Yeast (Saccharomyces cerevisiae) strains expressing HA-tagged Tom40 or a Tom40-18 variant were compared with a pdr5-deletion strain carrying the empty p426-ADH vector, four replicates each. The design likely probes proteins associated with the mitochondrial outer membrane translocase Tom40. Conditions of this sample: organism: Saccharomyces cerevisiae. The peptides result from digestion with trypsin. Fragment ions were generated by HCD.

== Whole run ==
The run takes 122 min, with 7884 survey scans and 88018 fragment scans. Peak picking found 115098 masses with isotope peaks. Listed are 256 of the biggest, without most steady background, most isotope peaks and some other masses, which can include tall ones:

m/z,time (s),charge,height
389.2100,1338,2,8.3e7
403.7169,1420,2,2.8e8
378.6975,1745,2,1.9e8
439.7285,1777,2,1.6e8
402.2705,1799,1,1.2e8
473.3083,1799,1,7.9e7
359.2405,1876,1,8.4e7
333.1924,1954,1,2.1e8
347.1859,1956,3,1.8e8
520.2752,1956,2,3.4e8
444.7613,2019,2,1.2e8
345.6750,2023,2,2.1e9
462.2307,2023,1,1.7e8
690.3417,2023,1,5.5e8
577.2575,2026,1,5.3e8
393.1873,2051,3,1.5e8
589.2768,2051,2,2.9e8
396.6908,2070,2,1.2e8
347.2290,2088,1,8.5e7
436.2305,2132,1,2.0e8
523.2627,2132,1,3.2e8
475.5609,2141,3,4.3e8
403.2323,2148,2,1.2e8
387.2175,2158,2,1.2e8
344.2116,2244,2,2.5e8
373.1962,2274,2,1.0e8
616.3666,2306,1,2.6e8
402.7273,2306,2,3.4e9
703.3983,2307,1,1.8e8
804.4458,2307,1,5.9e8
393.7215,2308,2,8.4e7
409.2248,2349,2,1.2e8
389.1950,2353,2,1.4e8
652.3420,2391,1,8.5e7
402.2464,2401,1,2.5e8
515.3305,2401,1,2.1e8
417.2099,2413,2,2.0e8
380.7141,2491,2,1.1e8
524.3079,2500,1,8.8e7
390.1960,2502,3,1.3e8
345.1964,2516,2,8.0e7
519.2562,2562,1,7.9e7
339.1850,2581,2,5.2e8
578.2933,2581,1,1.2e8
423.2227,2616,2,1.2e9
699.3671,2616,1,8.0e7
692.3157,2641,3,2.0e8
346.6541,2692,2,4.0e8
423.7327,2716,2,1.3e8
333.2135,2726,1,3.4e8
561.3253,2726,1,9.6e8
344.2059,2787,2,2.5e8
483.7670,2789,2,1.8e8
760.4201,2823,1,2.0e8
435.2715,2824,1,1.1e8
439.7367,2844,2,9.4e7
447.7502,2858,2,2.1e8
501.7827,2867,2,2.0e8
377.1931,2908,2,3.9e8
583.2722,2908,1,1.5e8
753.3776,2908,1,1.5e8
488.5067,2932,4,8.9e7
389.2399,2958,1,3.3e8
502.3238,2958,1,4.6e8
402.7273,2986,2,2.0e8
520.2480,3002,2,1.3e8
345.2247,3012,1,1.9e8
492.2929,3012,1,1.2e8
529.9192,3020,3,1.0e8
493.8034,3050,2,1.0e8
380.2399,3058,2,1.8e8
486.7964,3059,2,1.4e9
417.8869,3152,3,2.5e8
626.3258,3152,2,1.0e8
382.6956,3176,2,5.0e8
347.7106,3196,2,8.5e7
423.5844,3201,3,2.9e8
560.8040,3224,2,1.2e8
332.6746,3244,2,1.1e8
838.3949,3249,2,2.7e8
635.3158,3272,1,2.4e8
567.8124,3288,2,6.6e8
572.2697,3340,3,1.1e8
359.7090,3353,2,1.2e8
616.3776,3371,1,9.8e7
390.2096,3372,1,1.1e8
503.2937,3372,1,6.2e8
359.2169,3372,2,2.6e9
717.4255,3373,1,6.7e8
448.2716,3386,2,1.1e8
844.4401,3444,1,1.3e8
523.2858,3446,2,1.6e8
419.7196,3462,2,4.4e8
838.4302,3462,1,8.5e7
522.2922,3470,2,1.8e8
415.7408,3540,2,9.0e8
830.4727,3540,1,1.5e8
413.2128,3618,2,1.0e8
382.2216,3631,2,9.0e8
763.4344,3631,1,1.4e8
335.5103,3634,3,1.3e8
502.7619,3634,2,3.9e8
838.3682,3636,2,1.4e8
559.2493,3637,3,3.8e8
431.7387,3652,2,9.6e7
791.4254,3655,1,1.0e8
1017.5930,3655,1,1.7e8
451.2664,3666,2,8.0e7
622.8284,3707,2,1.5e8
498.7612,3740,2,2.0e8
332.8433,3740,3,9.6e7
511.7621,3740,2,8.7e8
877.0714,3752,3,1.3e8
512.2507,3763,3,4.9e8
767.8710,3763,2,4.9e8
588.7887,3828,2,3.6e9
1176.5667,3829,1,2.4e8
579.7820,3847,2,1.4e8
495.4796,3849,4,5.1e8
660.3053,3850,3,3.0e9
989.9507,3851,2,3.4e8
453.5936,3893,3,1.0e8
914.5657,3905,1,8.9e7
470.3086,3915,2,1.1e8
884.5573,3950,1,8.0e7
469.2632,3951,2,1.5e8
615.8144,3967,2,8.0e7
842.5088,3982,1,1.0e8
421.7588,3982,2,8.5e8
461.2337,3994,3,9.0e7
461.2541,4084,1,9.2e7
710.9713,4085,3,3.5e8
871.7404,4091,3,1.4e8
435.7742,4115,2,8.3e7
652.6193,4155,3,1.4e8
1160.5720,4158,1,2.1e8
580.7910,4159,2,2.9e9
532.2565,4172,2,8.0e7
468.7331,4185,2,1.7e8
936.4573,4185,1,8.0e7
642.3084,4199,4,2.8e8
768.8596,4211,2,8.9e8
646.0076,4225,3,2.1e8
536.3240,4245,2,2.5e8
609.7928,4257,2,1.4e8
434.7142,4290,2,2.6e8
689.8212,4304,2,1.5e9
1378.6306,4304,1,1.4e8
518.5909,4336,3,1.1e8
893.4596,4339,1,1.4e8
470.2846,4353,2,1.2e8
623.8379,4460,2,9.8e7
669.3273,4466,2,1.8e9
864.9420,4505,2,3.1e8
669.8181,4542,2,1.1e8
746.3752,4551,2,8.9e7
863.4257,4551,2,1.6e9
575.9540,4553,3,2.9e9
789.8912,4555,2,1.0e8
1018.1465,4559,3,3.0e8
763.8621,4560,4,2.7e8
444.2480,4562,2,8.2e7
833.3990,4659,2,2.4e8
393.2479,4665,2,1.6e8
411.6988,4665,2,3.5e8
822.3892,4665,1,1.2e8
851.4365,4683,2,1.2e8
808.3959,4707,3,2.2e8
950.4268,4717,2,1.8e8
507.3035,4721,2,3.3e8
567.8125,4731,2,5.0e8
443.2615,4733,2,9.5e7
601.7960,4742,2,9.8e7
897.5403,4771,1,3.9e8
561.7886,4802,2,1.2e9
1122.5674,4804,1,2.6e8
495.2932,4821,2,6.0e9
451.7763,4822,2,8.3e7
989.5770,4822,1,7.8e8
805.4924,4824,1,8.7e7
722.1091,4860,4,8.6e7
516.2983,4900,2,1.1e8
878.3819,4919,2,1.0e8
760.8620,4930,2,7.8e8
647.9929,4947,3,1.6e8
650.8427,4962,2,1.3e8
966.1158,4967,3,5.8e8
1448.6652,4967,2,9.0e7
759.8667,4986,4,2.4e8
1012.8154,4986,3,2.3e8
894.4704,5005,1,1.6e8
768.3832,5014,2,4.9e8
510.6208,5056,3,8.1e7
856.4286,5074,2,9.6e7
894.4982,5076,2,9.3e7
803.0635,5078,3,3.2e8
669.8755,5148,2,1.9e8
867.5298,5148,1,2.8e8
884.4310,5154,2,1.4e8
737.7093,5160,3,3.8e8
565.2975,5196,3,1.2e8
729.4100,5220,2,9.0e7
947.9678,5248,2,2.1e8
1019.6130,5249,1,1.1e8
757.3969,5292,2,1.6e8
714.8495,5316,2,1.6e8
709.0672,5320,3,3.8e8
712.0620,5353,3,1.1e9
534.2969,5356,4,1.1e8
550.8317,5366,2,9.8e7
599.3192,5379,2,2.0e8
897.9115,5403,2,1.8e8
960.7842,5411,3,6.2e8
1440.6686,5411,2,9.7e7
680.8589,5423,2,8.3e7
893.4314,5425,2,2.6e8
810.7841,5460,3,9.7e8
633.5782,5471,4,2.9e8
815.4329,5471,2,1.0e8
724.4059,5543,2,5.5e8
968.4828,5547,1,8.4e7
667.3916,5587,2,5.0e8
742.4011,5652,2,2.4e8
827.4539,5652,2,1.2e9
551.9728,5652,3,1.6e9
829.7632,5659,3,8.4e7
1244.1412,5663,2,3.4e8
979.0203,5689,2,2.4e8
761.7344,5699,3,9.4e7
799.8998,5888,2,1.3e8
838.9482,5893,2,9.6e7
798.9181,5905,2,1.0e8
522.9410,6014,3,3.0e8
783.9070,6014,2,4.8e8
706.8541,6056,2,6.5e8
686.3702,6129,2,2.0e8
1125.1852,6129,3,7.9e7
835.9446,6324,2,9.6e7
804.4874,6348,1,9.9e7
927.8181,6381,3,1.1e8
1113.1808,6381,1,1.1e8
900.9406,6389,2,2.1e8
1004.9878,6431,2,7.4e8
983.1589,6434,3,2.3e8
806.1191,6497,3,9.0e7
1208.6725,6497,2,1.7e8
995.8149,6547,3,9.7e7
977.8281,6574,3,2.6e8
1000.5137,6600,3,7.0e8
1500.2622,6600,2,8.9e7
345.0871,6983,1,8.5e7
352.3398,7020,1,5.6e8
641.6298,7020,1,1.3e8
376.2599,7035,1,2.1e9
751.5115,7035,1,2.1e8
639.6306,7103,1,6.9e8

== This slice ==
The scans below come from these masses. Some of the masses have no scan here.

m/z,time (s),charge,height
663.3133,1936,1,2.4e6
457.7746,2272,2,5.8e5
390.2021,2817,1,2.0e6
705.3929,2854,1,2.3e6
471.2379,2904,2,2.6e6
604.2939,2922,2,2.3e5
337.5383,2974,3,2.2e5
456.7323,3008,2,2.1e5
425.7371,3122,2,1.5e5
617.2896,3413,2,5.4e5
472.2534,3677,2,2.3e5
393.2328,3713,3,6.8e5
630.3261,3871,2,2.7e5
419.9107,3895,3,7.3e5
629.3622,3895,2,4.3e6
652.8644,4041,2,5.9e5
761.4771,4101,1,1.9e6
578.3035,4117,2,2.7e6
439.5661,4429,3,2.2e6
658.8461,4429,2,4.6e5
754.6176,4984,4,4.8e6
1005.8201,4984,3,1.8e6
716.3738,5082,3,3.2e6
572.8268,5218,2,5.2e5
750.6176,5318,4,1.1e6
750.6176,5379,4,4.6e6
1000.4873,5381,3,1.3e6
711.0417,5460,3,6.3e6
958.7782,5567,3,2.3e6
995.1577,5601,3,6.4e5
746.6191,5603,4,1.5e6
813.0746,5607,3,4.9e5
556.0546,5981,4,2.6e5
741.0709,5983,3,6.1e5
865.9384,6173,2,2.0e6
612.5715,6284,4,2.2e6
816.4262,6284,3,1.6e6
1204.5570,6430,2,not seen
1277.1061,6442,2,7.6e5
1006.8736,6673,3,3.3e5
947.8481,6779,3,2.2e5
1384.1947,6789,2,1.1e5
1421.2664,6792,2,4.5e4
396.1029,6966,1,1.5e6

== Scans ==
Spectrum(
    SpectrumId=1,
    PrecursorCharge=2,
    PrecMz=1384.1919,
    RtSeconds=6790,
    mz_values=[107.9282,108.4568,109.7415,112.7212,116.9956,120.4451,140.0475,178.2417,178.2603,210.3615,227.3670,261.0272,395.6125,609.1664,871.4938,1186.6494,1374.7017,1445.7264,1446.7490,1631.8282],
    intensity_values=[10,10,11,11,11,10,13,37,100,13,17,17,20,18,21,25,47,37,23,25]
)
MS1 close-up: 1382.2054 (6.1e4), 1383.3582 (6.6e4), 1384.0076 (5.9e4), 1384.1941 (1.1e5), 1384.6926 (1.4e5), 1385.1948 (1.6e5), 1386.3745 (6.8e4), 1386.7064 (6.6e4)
Assignments:
871.4938 → y7
1186.6494 → y10
1374.7017 → y12
1445.7264 → y13
1631.8282 → y15
Best candidate: NYPDAPAIFFSVAGMSIDENLNLLR
Estimated confidence: about even, 60%
Could also be: none of these (about even, 40%)

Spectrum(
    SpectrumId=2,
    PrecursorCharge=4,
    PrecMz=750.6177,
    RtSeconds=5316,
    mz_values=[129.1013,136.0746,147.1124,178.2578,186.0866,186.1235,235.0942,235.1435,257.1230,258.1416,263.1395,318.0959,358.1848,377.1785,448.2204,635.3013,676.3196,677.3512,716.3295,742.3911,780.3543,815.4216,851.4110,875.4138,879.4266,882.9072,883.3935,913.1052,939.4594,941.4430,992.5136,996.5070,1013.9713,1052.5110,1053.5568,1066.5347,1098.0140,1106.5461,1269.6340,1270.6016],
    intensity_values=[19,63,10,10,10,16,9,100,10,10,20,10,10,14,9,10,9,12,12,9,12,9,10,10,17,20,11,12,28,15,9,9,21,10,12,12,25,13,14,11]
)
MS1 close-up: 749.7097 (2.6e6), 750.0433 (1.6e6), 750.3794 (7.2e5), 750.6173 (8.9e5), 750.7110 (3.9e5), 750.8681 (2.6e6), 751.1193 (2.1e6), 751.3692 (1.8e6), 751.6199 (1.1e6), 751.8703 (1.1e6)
Assignments:
129.1013 → y1-H2O
136.0746 → Y immonium
147.1124 → y1
186.0866 → internal-NA
186.1235 → internal-GK
235.1435 → a2
257.1230 → internal-NAA
263.1395 → b2
377.1785 → b3
448.2204 → b4
635.3013 → y10++
676.3196 → y17+++
780.3543 → y6
815.4216 → y7-CH4SO
851.4110 → y23+++
879.4266 → y7
913.1052 → y25+++
992.5136 → y8
1013.9713 → y17++
1052.5110 → b20-NH3++
1053.5568 → b11-NH3
1098.0140 → y19++
1106.5461 → y9
1269.6340 → y10
Best candidate: YVNAATGKPAPMISDDVYNIVM(ox)ENKDK
Estimated confidence: highly likely, 90%

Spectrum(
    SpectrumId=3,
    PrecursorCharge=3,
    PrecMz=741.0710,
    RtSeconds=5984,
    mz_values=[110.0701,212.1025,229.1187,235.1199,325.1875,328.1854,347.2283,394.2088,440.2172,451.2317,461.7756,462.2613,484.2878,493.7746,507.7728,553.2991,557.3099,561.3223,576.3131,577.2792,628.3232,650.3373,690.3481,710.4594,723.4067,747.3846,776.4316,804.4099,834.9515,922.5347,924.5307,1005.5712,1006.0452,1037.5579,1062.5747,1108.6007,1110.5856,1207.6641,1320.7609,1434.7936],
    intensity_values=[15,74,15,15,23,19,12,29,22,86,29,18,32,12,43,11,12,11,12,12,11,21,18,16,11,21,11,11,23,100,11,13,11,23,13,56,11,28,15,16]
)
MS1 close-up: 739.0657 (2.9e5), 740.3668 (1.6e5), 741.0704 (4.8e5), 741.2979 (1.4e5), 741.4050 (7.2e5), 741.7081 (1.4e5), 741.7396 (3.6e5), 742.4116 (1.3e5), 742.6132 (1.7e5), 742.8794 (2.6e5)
Assignments:
110.0701 → H immonium
212.1025 → b2
229.1187 → internal-ID
235.1199 → internal-PH
325.1875 → b3
347.2283 → y3
394.2088 → b7++
440.2172 → b4
451.2317 → b8++
461.7756 → y8++
484.2878 → y4
507.7728 → b9++
553.2991 → b5
557.3099 → b10++
576.3131 → internal-PDLLH
650.3373 → b12++
690.3481 → b13-NH3++
710.4594 → y6
747.3846 → b14-H2O++
804.4099 → b15-NH3++
834.9515 → y15++
922.5347 → y8
1005.5712 → y18++
1037.5579 → y9
1062.5747 → y19++
1108.6007 → y10
1207.6641 → y11
1320.7609 → y12
1434.7936 → y13
Best candidate: PNIDLPHNLVADPDLLHSIK
Estimated confidence: almost certain, 99%

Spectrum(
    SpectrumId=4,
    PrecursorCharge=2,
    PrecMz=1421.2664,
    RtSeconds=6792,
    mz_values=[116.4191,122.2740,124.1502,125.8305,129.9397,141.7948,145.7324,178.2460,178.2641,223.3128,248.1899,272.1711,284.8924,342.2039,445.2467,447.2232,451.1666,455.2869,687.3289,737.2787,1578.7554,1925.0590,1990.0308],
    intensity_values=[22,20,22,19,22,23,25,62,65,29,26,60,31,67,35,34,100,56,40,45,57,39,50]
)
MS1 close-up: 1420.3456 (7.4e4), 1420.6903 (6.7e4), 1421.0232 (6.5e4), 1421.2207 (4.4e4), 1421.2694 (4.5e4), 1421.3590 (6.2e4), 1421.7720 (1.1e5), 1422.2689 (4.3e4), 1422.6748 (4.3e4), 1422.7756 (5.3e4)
Assignments:
272.1711 → y2
342.2039 → b3
451.1666 → internal-GDMF
455.2869 → b4
1578.7554 → y15
Best candidate: DLLLLDVAPLSLGVGM(ox)QGDMFGIVVPR
Estimated confidence: less likely, 30%
Could also be: DLLLLDVAPLSLGVGMQGDM(ox)FGIVVPR (less likely, 30%); none of these (about even, 40%)
The site of the modification is ambiguous.

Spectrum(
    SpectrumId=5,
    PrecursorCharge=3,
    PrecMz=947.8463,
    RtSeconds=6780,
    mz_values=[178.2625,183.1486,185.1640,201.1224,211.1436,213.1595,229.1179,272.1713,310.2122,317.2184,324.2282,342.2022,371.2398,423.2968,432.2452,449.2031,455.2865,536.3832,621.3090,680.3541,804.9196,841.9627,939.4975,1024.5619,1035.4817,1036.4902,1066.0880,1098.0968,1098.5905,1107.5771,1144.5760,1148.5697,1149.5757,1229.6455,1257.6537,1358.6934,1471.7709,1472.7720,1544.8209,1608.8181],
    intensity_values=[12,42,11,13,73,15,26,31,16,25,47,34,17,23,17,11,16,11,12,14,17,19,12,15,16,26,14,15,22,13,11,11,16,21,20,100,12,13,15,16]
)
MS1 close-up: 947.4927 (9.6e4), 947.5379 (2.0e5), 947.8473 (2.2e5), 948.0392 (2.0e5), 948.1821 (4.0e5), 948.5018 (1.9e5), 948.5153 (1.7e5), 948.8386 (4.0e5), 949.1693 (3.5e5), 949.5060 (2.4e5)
Assignments:
201.1224 → a2
229.1179 → b2
272.1713 → y2
342.2022 → b3
371.2398 → y3
455.2865 → b4
Best candidate: DLLLLDVAPLSLGVGMQGDM(ox)FGIVVPR
Estimated confidence: about even, 40%
Could also be: DLLLLDVAPLSLGVGM(ox)QGDMFGIVVPR (less likely, 20%); none of these (about even, 40%)
The site of the modification is ambiguous.
Further peaks fit a co-eluting peptide: VLPILPLIDDLASWNSK [z=2] - b2 213.1595, b3 310.2122, b4 423.2968, b5 536.3832, y12 1358.6934, y13 1471.7709

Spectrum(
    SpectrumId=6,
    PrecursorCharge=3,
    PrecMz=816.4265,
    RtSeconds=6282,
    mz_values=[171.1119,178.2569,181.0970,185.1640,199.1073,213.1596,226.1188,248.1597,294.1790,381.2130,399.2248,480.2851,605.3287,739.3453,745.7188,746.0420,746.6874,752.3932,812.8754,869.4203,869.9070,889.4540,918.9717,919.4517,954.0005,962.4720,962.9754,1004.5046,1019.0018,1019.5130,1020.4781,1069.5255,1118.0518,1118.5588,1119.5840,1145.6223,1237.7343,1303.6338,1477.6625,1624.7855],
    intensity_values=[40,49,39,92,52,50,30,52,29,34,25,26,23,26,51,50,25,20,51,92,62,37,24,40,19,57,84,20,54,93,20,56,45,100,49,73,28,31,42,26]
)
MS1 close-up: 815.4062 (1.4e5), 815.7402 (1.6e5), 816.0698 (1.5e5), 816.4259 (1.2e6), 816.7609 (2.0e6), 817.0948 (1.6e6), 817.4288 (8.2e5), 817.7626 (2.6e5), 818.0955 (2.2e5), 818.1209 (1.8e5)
Assignments:
185.1640 → a2
213.1596 → b2
248.1597 → y2
399.2248 → internal-PTLS
605.3287 → y5
739.3453 → y12++
752.3932 → y6
812.8754 → y13++
869.4203 → y14++
889.4540 → y7
962.4720 → y16++
962.9754 → y16++ isotope
1019.0018 → y17++
1069.5255 → y18++
1118.0518 → y19++
1118.5588 → y19++ isotope
1303.6338 → y11
1477.6625 → y12
Best candidate: VLPTLSVLFC[+71.0371]GEIDHFKNDTK
Estimated confidence: highly likely, 90%

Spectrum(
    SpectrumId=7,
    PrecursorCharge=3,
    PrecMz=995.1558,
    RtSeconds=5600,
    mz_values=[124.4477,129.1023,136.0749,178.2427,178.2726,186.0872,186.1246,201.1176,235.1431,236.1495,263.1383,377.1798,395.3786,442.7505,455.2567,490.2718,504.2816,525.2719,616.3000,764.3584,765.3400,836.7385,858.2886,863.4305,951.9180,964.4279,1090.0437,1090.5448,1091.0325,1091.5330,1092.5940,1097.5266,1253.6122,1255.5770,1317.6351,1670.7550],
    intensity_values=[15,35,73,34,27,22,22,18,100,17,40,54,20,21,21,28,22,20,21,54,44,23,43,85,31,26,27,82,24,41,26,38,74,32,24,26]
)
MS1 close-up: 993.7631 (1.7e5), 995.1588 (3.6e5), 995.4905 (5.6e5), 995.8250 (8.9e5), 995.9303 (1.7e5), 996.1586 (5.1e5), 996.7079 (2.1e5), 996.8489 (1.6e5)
Against scan 2, this peptide measures about 16.00 Da lighter. Recurring here: that scan's b2 and b3. Moved by the same mass: scan 2's y6 to 764.3584, y7 to 863.4305, y9 to 1090.5448, y10 to 1253.6122.
Assignments:
129.1023 → y1-H2O
136.0749 → Y immonium
186.0872 → internal-NA
186.1246 → internal-GK
235.1431 → a2
263.1383 → b2
377.1798 → b3
504.2816 → y4
616.3000 → y5-NH3
764.3584 → y6
863.4305 → y7
1090.0437 → y19++
1090.5448 → y9
1253.6122 → y10
Best candidate: YVNAATGKPAPMISDDVYNIVMENKDK
Estimated confidence: highly likely, 90%

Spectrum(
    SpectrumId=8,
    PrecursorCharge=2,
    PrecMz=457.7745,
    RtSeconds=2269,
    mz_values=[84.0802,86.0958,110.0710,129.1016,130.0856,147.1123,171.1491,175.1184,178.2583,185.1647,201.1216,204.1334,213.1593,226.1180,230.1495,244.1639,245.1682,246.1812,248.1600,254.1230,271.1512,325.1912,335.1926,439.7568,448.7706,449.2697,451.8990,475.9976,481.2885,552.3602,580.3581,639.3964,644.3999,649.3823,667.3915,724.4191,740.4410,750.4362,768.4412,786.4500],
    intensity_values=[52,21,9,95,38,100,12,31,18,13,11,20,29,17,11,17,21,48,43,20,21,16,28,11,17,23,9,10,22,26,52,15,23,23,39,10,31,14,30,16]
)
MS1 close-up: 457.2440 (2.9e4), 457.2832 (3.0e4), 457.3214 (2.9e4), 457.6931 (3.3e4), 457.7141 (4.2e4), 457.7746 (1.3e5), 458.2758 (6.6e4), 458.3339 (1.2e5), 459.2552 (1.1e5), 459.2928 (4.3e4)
Assignments:
84.0802 → K-NH3 immonium
86.0958 → L/I immonium
129.1016 → y1-H2O
130.0856 → y1-NH3
147.1123 → y1
185.1647 → internal-IV-CO
213.1593 → internal-IV
230.1495 → y2-H2O
248.1600 → y2
254.1230 → b2-NH3
271.1512 → b2
325.1912 → b6-H2O++
335.1926 → y3
448.7706 → prec-H2O++
449.2697 → prec-NH3++
481.2885 → b4
552.3602 → a5
580.3581 → b5
639.3964 → a6
644.3999 → y6
649.3823 → b6-H2O
667.3915 → b6
740.4410 → a7
750.4362 → b7-H2O
768.4412 → b7
Best candidate: NRPIVSTK
Estimated confidence: almost certain, 99%

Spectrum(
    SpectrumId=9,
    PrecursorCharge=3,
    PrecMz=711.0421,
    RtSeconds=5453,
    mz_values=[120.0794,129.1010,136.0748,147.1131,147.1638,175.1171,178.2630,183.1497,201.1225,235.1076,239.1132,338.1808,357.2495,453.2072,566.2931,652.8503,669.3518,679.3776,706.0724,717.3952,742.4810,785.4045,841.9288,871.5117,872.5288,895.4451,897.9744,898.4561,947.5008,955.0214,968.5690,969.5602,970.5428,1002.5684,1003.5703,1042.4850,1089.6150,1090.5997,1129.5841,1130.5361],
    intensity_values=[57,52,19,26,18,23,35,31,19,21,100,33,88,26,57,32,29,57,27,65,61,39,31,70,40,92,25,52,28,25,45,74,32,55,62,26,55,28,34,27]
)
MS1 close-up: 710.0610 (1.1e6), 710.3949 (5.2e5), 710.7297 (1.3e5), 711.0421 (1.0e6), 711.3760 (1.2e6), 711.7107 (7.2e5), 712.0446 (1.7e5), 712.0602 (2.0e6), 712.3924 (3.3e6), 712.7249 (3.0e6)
Assignments:
120.0794 → F immonium
129.1010 → y1-H2O
147.1131 → y1
201.1225 → internal-TV
235.1076 → internal-FS
239.1132 → b2
338.1808 → b3
357.2495 → y3
453.2072 → b4
566.2931 → b5
679.3776 → b6
742.4810 → y7
871.5117 → y8
895.4451 → b8
1002.5684 → y9
1003.5703 → y9 isotope
1089.6150 → y10
Best candidate: THVDILTDFSMEGTVKPLK
Estimated confidence: almost certain, 99%

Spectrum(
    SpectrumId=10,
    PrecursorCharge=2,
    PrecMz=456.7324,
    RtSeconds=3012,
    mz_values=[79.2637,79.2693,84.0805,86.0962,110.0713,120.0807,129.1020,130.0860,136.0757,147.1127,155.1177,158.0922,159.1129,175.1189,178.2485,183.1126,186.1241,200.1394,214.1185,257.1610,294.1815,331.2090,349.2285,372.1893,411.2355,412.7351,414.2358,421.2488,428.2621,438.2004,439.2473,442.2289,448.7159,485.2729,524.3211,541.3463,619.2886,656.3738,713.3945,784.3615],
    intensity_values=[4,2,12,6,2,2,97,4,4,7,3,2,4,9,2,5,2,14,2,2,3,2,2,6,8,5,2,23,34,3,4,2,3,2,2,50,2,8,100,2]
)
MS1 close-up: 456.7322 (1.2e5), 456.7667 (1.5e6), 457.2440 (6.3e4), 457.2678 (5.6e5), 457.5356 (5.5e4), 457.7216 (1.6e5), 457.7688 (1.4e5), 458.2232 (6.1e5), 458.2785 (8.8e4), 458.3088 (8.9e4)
Assignments:
84.0805 → K-NH3 immonium
86.0962 → L/I immonium
120.0807 → F immonium
129.1020 → y1-H2O
130.0860 → y1-NH3
147.1127 → y1
294.1815 → y2
619.2886 → b5
Best candidate: M(ox)LSRDFK
Estimated confidence: less likely, 35%
Could also be: KFNNDFK (less likely, 25%); none of these (about even, 40%)
The fragments do not clearly separate these candidates.

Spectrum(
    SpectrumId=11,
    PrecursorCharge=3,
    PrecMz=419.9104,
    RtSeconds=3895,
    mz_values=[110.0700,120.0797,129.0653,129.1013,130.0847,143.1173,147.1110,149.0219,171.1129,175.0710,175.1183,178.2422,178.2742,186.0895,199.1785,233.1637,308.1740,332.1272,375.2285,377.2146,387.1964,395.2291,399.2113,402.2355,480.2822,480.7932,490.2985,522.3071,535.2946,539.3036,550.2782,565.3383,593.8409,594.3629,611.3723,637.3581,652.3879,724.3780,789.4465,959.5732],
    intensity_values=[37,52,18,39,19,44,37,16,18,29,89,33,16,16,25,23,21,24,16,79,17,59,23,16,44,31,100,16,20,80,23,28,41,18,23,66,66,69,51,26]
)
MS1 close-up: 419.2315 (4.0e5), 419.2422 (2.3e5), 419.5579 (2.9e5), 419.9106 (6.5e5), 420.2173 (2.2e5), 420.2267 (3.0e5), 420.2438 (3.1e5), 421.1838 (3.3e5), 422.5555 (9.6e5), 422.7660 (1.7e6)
Assignments:
110.0700 → H immonium
129.0653 → b2
175.1183 → y1
186.0895 → b3
308.1740 → internal-GLH
395.2291 → y6++
480.2822 → y8++
539.3036 → y4
565.3383 → y10++
593.8409 → y11++
652.3879 → y5
789.4465 → y6
Best candidate: AGGIGLHIHNIR
Estimated confidence: almost certain, 99%

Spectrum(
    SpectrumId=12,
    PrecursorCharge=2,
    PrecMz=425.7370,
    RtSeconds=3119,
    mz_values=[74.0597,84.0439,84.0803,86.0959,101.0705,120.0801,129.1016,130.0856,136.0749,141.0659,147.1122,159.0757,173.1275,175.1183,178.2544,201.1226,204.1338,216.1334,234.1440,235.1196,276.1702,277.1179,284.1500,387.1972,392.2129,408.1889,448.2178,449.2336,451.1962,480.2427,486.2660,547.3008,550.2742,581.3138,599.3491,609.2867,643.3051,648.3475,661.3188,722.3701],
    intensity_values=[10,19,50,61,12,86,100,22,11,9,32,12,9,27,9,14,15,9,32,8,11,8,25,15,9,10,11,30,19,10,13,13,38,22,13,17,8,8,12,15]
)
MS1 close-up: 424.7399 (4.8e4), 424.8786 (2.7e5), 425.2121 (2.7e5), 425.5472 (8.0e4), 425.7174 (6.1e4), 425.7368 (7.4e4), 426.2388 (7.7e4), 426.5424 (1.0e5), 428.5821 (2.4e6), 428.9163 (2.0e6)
Assignments:
84.0439 → E-H2O immonium
84.0803 → K-NH3 immonium
86.0959 → L/I immonium
120.0801 → F immonium
129.1016 → y1-H2O
130.0856 → y1-NH3
147.1122 → y1
204.1338 → y2
480.2427 → y4
609.2867 → y5
722.3701 → y6
Best candidate: KIEFEGK
Estimated confidence: almost certain, 98%

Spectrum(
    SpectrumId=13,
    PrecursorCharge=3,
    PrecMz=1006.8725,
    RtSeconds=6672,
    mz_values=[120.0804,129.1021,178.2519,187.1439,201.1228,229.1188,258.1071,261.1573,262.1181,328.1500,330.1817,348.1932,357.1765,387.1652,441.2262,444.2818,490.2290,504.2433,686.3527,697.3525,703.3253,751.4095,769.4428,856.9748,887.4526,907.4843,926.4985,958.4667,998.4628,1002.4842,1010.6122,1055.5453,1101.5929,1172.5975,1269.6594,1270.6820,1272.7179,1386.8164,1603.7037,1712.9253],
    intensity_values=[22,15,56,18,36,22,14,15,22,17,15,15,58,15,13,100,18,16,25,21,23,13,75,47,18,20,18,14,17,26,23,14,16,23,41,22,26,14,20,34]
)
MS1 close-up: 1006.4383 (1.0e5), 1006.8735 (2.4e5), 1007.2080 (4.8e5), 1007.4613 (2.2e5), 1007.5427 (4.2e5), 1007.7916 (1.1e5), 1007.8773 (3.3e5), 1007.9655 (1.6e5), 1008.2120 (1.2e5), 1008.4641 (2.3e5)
Assignments:
120.0804 → F immonium
129.1021 → y1-H2O
201.1228 → a2
229.1188 → b2
258.1071 → internal-EQ
261.1573 → internal-FL
262.1181 → internal-FN
328.1500 → internal-PET
330.1817 → internal-FLS-H2O
348.1932 → internal-FLS
357.1765 → b3
444.2818 → y4
490.2290 → internal-FNLD
504.2433 → b4
686.3527 → b6-H2O
703.3253 → internal-PETIFD
769.4428 → y7
856.9748 → y15++
1010.6122 → y9
1101.5929 → y19++
1272.7179 → y11
1712.9253 → y15
Best candidate: VEQFLSIFNLDPETIFDLKPLDPTVK
Estimated confidence: highly likely, 90%

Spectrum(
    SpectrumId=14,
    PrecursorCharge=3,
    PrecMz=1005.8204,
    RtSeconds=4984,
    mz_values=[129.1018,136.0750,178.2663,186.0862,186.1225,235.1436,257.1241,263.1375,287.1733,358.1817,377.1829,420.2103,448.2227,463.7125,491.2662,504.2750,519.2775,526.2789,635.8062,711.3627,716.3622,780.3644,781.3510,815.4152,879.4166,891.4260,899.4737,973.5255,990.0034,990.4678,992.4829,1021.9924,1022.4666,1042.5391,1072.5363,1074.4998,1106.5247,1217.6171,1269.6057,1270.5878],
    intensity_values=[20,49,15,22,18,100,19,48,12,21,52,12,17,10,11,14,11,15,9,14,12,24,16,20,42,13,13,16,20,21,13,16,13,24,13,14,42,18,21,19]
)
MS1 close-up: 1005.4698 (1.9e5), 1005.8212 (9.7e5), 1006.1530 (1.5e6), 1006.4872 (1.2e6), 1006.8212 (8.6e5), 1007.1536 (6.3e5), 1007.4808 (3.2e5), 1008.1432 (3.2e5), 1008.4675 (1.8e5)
Against scan 2, this peptide measures about 16.00 Da heavier. Shared peaks include scan 2's b2, b3, b4, y6, y7 and y10. Shifted by that mass, divided by the ion's charge: that scan's y17++ to 1021.9924.
Assignments:
129.1018 → y1-H2O
136.0750 → Y immonium
186.0862 → internal-NA
235.1436 → a2
257.1241 → internal-NAA
263.1375 → b2
287.1733 → internal-TGK
358.1817 → internal-PM(ox)I
377.1829 → b3
448.2227 → b4
504.2750 → y4
716.3622 → y6-CH4SO
780.3644 → y6
879.4166 → y7
891.4260 → y15-NH3++
973.5255 → b10
1021.9924 → y17++
1217.6171 → b12
1269.6057 → y10
Best candidate: YVNAATGKPAPM(ox)ISDDVYNIVM(ox)ENKDK
Estimated confidence: highly likely, 90%

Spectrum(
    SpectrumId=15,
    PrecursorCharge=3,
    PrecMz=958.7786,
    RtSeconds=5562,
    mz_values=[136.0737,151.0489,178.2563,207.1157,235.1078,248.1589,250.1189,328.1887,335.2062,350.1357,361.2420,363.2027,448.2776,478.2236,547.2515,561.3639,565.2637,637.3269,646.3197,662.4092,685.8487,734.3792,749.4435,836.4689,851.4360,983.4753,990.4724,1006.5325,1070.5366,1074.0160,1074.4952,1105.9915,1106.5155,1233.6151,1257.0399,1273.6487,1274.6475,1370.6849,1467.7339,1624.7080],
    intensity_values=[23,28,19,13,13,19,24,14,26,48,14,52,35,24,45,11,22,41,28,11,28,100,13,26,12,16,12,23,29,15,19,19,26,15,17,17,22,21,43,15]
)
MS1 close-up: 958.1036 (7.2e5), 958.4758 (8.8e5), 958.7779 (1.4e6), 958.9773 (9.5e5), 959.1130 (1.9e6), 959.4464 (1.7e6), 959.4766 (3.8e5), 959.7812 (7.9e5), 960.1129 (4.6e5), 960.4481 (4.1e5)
Assignments: no assignments
Best candidate: not identified

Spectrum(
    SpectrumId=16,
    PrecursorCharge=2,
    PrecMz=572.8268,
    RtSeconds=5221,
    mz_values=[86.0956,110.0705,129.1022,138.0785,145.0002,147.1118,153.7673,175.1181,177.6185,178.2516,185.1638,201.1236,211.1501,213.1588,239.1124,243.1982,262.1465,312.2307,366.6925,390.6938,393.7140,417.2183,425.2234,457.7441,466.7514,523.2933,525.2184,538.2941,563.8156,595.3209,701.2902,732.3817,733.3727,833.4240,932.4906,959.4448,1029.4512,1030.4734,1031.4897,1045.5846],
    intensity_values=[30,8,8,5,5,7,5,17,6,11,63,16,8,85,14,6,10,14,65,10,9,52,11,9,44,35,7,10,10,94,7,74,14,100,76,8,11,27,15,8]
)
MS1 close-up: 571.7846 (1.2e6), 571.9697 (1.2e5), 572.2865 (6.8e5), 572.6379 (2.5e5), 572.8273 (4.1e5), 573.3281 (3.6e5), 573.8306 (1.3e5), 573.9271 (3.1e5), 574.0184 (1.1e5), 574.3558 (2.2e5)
Assignments:
86.0956 → L/I immonium
110.0705 → H immonium
175.1181 → y1
185.1638 → a2
201.1236 → internal-VT
213.1588 → b2
239.1124 → internal-TH
262.1465 → y2
312.2307 → b3
366.6925 → y6++
417.2183 → y7++
457.7441 → y8-H2O++
466.7514 → y8++
523.2933 → y9++
538.2941 → y4
563.8156 → prec-H2O++
595.3209 → y5
732.3817 → y6
833.4240 → y7
932.4906 → y8
1045.5846 → y9
Best candidate: VLVTHGIYSR
Estimated confidence: almost certain, 99%

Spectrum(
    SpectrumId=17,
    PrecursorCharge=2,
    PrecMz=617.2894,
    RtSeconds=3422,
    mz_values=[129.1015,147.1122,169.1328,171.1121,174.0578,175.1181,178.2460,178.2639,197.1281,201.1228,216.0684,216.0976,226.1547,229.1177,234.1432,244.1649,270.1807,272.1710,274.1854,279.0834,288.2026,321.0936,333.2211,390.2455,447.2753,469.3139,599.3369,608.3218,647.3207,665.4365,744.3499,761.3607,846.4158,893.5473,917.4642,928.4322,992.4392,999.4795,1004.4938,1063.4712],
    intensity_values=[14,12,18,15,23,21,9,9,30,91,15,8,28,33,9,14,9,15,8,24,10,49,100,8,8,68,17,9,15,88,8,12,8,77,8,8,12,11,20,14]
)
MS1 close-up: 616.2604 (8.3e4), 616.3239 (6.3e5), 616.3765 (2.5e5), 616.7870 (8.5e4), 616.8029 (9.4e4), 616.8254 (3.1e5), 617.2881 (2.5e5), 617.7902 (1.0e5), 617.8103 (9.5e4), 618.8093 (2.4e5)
Assignments:
171.1121 → b2
175.1181 → y1
288.2026 → y2
647.3207 → y5
761.3607 → y6
928.4322 → y8-CH4SO
992.4392 → y8
1063.4712 → y9
Best candidate: VAAGC[+71.0371]NPM[+15.9949]DLR
Estimated confidence: highly likely, 90%

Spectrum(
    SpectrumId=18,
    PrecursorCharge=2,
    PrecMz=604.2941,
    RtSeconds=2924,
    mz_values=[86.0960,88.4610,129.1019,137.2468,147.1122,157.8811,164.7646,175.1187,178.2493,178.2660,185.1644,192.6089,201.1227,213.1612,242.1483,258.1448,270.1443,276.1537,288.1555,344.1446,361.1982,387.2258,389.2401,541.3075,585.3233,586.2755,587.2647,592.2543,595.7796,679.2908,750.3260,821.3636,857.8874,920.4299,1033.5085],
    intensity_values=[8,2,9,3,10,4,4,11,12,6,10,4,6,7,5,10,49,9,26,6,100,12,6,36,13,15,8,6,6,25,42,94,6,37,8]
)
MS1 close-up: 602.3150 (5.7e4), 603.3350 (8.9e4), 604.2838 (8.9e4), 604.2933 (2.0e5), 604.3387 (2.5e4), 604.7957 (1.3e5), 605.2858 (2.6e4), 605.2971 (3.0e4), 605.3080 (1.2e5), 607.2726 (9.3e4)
Assignments:
86.0960 → L/I immonium
129.1019 → y1-H2O
147.1122 → y1
185.1644 → internal-LV-CO
201.1227 → internal-SL
213.1612 → internal-LV
242.1483 → internal-VAA
258.1448 → y2-H2O
270.1443 → b3-H2O
276.1537 → y2
288.1555 → b3
387.2258 → b4
592.2543 → y5
595.7796 → prec-NH3++
679.2908 → y6
750.3260 → y7
821.3636 → y8
920.4299 → y9
1033.5085 → y10
Best candidate: SSLVAASNSDEK
Estimated confidence: almost certain, 99%

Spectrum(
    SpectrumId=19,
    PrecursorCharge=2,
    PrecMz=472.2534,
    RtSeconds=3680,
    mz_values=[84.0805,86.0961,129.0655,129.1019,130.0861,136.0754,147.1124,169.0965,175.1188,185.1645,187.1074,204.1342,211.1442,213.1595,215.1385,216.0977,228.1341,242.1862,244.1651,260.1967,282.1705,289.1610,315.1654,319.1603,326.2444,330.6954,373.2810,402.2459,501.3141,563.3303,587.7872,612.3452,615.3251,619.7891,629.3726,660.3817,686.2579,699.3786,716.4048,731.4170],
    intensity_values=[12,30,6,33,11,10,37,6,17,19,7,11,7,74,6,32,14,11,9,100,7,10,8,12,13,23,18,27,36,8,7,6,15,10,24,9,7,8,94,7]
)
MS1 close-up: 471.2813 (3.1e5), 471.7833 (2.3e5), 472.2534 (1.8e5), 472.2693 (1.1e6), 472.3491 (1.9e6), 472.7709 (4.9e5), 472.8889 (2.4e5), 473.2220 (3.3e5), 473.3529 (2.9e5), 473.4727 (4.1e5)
Assignments:
84.0805 → K-NH3 immonium
86.0961 → L/I immonium
129.1019 → y1-H2O
130.0861 → y1-NH3
147.1124 → y1
216.0977 → b2
615.3251 → y5
Best candidate: TNLPSFHK
Estimated confidence: about even, 40%
Could also be: none of these (about even, 60%)
Further peaks fit a co-eluting peptide: AGVSQVLNR [z=2] - b2 129.0655, y1 175.1188, b3 228.1341, y2 289.1610, b4 315.1654, y3 402.2459, y4 501.3141, y5 629.3726, y6 716.4048

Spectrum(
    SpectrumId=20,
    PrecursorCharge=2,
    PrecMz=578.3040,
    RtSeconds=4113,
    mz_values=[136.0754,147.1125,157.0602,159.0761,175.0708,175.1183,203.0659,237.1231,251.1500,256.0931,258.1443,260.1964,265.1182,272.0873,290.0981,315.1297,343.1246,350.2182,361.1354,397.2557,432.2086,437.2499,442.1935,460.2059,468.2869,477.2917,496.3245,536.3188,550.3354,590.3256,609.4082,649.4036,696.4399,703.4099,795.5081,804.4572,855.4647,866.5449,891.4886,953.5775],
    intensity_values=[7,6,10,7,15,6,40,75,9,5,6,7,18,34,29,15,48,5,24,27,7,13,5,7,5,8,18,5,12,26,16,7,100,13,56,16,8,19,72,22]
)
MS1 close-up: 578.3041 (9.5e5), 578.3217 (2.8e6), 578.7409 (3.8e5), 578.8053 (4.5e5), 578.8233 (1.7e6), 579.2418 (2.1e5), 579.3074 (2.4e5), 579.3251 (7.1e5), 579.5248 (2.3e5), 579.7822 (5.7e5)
Assignments:
136.0754 → Y immonium
175.1183 → y1
237.1231 → a2
265.1182 → b2
590.3256 → y5
703.4099 → y6
804.4572 → y7
891.4886 → y8
Best candidate: TYSTLSQSLR
Estimated confidence: almost certain, 99%
Further peaks fit a co-eluting peptide: SDSAVSIVHLK [z=2] - y1 147.1125, b2 203.0659, y2 260.1964, b3 290.0981, b4 361.1354, y3 397.2557, b5 460.2059, y4 496.3245, y5 609.4082, y6 696.4399, y7 795.5081, y8 866.5449, y9 953.5775

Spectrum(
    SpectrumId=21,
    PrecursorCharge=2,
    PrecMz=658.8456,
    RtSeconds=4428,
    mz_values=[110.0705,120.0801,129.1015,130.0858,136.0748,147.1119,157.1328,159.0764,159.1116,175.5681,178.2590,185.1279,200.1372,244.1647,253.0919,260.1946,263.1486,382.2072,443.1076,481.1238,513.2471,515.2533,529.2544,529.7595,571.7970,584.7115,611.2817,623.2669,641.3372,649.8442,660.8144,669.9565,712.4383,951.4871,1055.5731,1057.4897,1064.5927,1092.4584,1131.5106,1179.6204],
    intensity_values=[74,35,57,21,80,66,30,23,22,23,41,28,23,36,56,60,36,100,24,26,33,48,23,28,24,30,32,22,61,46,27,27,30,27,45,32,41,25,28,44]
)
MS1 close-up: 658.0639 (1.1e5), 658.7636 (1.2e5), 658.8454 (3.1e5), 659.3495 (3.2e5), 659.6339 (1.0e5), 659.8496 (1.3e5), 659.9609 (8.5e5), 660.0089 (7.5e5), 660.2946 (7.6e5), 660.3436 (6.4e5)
Assignments:
110.0705 → H immonium
120.0801 → F immonium
129.1015 → y1-H2O
130.0858 → y1-NH3
147.1119 → y1
253.0919 → b2
260.1946 → y2
1057.4897 → b9
1064.5927 → y9
1179.6204 → y10
Best candidate: HDDEKLTAFLK
Estimated confidence: highly likely, 90%

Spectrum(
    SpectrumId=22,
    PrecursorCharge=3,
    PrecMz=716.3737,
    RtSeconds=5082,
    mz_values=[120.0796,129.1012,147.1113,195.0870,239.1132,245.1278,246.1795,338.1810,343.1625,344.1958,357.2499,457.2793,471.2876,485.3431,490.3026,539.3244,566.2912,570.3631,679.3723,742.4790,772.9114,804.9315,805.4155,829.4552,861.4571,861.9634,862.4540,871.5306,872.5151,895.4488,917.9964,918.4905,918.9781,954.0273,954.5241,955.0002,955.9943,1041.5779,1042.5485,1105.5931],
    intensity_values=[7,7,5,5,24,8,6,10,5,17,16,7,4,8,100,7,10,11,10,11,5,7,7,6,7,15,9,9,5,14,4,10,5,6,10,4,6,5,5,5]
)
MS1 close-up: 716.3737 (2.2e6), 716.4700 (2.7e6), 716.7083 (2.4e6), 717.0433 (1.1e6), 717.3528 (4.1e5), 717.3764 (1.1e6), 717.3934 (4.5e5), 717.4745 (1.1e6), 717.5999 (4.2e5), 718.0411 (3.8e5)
Against scan 9, the neutral mass is about 15.99 Da heavier. The peaks in common include scan 9's b2, b3, b5, b6, b8, y1, y3 and y7. Shifted by that mass: scan 9's y10 to 1105.5931.
Assignments:
120.0796 → F immonium
129.1012 → y1-H2O
147.1113 → y1
239.1132 → b2
338.1810 → b3
357.2499 → y3
485.3431 → y4
566.2912 → b5
679.3723 → b6
742.4790 → y7
895.4488 → b8
955.0002 → y17++
1105.5931 → y10
Best candidate: THVDILTDFSM(ox)EGTVKPLK
Estimated confidence: almost certain, 99%

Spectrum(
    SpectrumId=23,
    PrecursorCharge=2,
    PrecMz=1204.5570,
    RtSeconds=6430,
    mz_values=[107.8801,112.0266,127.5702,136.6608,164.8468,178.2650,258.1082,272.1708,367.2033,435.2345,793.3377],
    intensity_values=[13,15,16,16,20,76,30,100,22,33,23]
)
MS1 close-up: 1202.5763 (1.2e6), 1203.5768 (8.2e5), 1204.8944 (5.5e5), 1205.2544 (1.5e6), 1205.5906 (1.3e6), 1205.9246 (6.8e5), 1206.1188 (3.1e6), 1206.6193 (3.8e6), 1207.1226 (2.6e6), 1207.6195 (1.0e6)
Assignments:
258.1082 → b3
272.1708 → y2
Best candidate: AGEALGETANEERTLTEDM(ox)TPR at M+1
Estimated confidence: about even, 60%
Could also be: none of these (about even, 40%)

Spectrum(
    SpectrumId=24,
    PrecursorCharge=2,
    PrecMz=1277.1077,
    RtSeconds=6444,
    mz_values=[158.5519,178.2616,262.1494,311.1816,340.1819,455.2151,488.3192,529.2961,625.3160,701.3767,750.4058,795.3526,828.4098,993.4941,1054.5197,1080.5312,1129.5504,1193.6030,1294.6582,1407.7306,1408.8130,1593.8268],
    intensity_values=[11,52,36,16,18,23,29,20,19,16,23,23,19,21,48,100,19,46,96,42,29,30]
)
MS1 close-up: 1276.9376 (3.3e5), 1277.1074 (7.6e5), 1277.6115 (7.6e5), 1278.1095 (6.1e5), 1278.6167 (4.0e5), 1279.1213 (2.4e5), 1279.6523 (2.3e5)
Assignments:
262.1494 → y2
488.3192 → y4
750.4058 → y6
993.4941 → y8
1080.5312 → y9
1193.6030 → y10
1294.6582 → y11
1407.7306 → y12
1593.8268 → y13
Best candidate: ISQAENSDDWLTISNEFDLISR
Estimated confidence: highly likely, 90%

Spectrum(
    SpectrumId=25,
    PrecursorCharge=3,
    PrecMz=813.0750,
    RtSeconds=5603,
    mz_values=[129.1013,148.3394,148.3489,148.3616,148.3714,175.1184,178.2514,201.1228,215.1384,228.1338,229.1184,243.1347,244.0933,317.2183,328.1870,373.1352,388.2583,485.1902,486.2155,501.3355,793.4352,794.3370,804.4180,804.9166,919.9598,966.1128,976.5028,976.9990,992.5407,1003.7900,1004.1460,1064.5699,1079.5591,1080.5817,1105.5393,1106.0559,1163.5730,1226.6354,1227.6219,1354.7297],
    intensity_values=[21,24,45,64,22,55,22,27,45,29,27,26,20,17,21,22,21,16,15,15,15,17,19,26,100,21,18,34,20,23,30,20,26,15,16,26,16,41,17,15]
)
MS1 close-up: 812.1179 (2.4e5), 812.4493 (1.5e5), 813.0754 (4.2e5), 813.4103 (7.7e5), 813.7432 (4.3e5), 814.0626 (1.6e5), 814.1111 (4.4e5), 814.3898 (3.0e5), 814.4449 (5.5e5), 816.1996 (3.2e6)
Assignments:
129.1013 → y1-H2O
228.1338 → b2
317.2183 → y3
373.1352 → internal-NEE
388.2583 → y4
486.2155 → b4
501.3355 → y5
793.4352 → y7
919.9598 → y16++
976.5028 → y17++
976.9990 → y17++ isotope
992.5407 → y9
1079.5591 → y10
1105.5393 → y19++
1226.6354 → y11
1354.7297 → y12
Best candidate: INEELPEEEKFSAQEYLAGLK
Estimated confidence: almost certain, 99%

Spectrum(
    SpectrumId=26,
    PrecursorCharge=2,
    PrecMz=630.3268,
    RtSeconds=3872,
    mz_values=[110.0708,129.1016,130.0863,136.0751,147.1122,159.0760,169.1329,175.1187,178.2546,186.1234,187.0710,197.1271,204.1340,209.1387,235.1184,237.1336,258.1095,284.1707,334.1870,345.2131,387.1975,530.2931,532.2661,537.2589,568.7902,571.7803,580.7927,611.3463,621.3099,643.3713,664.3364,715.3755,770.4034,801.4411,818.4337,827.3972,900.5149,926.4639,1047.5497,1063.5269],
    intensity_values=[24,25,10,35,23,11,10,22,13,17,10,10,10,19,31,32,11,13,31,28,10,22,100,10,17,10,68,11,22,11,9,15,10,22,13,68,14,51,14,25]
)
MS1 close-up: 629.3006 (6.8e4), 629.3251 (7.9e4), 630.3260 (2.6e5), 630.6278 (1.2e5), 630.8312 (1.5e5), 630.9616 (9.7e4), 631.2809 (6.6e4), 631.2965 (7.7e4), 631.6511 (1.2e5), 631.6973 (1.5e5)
Assignments:
110.0708 → H immonium
129.1016 → y1-H2O
130.0863 → y1-NH3
136.0751 → Y immonium
147.1122 → y1
169.1329 → a2
197.1271 → b2
209.1387 → internal-HV-CO
235.1184 → internal-PH
237.1336 → internal-HV
334.1870 → b3
345.2131 → y3
532.2661 → y9++
580.7927 → y10++
664.3364 → y6
827.3972 → y7
926.4639 → y8
1063.5269 → y9
Best candidate: VPHVYTMSPTK
Estimated confidence: almost certain, 99%

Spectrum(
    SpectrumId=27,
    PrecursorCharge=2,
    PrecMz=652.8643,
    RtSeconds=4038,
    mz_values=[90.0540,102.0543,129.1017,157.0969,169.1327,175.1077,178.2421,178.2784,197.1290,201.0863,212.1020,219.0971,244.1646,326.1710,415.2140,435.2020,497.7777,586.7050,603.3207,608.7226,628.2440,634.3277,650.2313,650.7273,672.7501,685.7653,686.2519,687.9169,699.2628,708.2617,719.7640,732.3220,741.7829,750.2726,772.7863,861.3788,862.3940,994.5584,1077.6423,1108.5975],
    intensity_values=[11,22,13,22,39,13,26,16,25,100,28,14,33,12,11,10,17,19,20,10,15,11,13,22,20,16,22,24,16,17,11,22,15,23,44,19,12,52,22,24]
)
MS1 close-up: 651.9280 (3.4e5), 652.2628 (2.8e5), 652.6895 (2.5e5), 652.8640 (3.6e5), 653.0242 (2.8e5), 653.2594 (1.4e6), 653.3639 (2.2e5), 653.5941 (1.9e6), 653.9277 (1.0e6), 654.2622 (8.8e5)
Assignments:
102.0543 → E immonium
129.1017 → y1-H2O
169.1327 → a2
197.1290 → b2
244.1646 → y2
497.7777 → y9++
603.3207 → y11++
994.5584 → y9
1108.5975 → y10
Best candidate: VPNPTVNEPLPK
Estimated confidence: highly likely, 90%

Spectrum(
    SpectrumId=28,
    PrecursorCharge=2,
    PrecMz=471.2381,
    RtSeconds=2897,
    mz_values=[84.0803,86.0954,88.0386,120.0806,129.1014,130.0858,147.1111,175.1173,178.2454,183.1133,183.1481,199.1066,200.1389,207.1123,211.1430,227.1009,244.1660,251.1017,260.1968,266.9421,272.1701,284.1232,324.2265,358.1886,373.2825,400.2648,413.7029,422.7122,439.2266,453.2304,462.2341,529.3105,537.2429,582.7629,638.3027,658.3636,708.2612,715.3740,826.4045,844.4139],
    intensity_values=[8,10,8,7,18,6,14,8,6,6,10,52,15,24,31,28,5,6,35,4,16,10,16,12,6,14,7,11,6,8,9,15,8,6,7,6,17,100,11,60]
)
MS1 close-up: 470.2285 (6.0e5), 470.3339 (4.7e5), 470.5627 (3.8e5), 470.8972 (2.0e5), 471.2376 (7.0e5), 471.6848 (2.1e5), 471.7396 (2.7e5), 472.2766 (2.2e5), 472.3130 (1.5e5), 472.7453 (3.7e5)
Assignments:
86.0954 → L/I immonium
88.0386 → D immonium
175.1173 → y1
199.1066 → a2
227.1009 → b2
272.1701 → y2
284.1232 → b3
358.1886 → y7++
462.2341 → prec-H2O++
715.3740 → y7
Best candidate: (ac)-PSGGTDIPR
Estimated confidence: highly likely, 90%

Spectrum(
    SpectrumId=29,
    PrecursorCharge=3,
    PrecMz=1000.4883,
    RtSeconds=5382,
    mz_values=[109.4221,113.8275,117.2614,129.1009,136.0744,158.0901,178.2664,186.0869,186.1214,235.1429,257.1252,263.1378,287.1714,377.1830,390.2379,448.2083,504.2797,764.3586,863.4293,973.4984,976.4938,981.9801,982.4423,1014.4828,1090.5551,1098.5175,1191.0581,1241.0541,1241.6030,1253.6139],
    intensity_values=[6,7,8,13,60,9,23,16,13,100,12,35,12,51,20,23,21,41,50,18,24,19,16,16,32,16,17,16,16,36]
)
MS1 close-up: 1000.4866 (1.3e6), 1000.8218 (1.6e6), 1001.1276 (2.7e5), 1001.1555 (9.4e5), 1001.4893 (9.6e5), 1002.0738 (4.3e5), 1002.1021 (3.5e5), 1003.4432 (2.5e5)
Compared with scan 14, the neutral mass is about 16.00 Da lighter. Shared peaks include that scan's b2, b3 and y4. Moved by the same mass: scan 14's y6 to 764.3586, y7 to 863.4293, y10 to 1253.6139.
Assignments:
129.1009 → y1-H2O
136.0744 → Y immonium
186.0869 → internal-NA
186.1214 → internal-GK
235.1429 → a2
257.1252 → internal-NAA
263.1378 → b2
287.1714 → internal-TGK
377.1830 → b3
390.2379 → y3
504.2797 → y4
764.3586 → y6
863.4293 → y7
973.4984 → b10
976.4938 → y8
1090.5551 → y9
1253.6139 → y10
Best candidate: YVNAATGKPAPM(ox)ISDDVYNIVMENKDK
Estimated confidence: highly likely, 90%

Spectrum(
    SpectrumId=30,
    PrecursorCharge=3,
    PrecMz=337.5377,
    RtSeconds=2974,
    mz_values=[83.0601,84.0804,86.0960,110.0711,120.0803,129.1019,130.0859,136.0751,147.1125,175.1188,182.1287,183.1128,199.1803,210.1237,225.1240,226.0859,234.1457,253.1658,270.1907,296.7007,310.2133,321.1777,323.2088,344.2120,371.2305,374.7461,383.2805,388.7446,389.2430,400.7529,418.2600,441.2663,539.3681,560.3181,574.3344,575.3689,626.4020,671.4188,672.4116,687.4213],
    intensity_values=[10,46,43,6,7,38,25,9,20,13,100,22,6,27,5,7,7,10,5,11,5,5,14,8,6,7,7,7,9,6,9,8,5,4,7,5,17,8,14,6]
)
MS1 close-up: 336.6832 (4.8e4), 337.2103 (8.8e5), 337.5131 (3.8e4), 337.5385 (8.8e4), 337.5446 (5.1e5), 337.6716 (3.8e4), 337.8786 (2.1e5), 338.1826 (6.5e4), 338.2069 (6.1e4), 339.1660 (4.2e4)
Assignments:
84.0804 → K-NH3 immonium
86.0960 → L/I immonium
129.1019 → y1-H2O
130.0859 → y1-NH3
147.1125 → y1
183.1128 → a2
234.1457 → y2
321.1777 → y3
344.2120 → y6++
383.2805 → internal-LIR
400.7529 → y7++
574.3344 → y5
575.3689 → b5-H2O
672.4116 → b6-H2O
687.4213 → y6
Best candidate: (pyro)-QVLIRPSSK
Estimated confidence: about even, 50%
Could also be: (pyro)-QVLLRPSSK (about even, 50%)
I/L variants: identical fragment masses.

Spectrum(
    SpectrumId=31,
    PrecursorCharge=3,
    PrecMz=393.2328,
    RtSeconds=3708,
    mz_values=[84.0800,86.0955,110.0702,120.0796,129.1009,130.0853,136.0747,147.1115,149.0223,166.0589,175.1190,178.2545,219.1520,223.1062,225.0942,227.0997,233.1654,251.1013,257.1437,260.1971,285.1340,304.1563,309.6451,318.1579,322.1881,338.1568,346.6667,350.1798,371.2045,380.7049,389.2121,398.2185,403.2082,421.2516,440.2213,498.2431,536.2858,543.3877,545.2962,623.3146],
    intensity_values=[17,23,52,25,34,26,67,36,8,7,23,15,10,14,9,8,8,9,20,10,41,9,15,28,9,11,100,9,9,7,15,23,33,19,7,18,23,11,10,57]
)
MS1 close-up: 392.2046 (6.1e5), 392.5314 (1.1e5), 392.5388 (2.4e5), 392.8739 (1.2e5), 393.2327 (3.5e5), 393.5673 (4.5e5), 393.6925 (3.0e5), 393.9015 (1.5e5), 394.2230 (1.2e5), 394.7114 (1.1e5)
Assignments:
84.0800 → K-NH3 immonium
86.0955 → L/I immonium
110.0702 → H immonium
120.0796 → F immonium
129.1009 → y1-H2O
130.0853 → y1-NH3
147.1115 → y1
257.1437 → a2
260.1971 → y2
285.1340 → b2
309.6451 → b5-NH3++
318.1579 → b5++
338.1568 → b6-NH3++
346.6667 → b6++
403.2082 → b7++
498.2431 → b4
543.3877 → y5
Best candidate: HFVNHGILIK
Estimated confidence: almost certain, 99%

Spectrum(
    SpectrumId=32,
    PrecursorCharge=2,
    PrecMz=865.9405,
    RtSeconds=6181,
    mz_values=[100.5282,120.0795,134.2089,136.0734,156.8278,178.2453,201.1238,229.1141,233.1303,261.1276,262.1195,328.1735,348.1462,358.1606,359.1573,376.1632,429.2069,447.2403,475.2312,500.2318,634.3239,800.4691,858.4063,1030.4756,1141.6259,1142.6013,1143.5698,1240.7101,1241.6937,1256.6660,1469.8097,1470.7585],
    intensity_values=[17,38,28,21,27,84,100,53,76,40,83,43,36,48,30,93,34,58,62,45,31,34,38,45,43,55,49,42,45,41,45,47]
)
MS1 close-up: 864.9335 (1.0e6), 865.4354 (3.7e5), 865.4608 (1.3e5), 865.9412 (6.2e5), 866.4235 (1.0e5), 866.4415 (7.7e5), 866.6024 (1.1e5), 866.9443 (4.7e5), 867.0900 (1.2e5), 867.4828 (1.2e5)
Assignments:
120.0795 → F immonium
136.0734 → Y immonium
262.1195 → b2
376.1632 → b3
475.2312 → b4
858.4063 → y8
1030.4756 → y10
1143.5698 → y11
1256.6660 → y12
Best candidate: FNNVLLTADKFASAGY
Estimated confidence: highly likely, 90%

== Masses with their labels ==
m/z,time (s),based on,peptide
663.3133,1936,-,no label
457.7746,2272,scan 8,NRPIVSTK
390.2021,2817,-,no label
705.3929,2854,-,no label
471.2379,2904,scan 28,(ac)-PSGGTDIPR
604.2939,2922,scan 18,SSLVAASNSDEK
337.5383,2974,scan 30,(pyro)-QVLIRPSSK (I or L uncertain)
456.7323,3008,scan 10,M(ox)LSRDFK (only a guess)
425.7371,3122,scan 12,KIEFEGK
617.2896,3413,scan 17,VAAGC[+71.0371]NPM[+15.9949]DLR
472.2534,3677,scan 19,TNLPSFHK (only a guess)
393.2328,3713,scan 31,HFVNHGILIK
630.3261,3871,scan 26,VPHVYTMSPTK
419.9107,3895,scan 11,AGGIGLHIHNIR
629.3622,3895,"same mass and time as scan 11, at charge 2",AGGIGLHIHNIR
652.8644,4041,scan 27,VPNPTVNEPLPK
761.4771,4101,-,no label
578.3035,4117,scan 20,TYSTLSQSLR
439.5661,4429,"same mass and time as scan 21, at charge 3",HDDEKLTAFLK
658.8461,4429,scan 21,HDDEKLTAFLK
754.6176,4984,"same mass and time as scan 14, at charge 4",YVNAATGKPAPM(ox)ISDDVYNIVM(ox)ENKDK
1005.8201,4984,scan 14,YVNAATGKPAPM(ox)ISDDVYNIVM(ox)ENKDK
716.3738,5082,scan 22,THVDILTDFSM(ox)EGTVKPLK
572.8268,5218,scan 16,VLVTHGIYSR
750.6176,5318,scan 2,YVNAATGKPAPMISDDVYNIVM(ox)ENKDK
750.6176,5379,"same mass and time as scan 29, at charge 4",YVNAATGKPAPM(ox)ISDDVYNIVMENKDK
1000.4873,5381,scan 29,YVNAATGKPAPM(ox)ISDDVYNIVMENKDK
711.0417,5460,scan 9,THVDILTDFSMEGTVKPLK
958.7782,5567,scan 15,no label
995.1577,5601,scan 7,YVNAATGKPAPMISDDVYNIVMENKDK
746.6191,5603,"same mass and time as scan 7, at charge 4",YVNAATGKPAPMISDDVYNIVMENKDK
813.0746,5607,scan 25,INEELPEEEKFSAQEYLAGLK
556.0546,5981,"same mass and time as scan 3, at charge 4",PNIDLPHNLVADPDLLHSIK
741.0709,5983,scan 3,PNIDLPHNLVADPDLLHSIK
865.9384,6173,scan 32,FNNVLLTADKFASAGY
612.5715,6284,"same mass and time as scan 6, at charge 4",VLPTLSVLFC[+71.0371]GEIDHFKNDTK
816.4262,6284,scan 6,VLPTLSVLFC[+71.0371]GEIDHFKNDTK
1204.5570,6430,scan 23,AGEALGETANEERTLTEDM(ox)TPR at M+1 (uncertain)
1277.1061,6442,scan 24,ISQAENSDDWLTISNEFDLISR
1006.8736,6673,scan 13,VEQFLSIFNLDPETIFDLKPLDPTVK
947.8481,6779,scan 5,DLLLLDVAPLSLGVGMQGDM(ox)FGIVVPR (only a guess)
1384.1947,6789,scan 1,NYPDAPAIFFSVAGMSIDENLNLLR (uncertain)
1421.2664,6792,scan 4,DLLLLDVAPLSLGVGM(ox)QGDMFGIVVPR (only a guess)
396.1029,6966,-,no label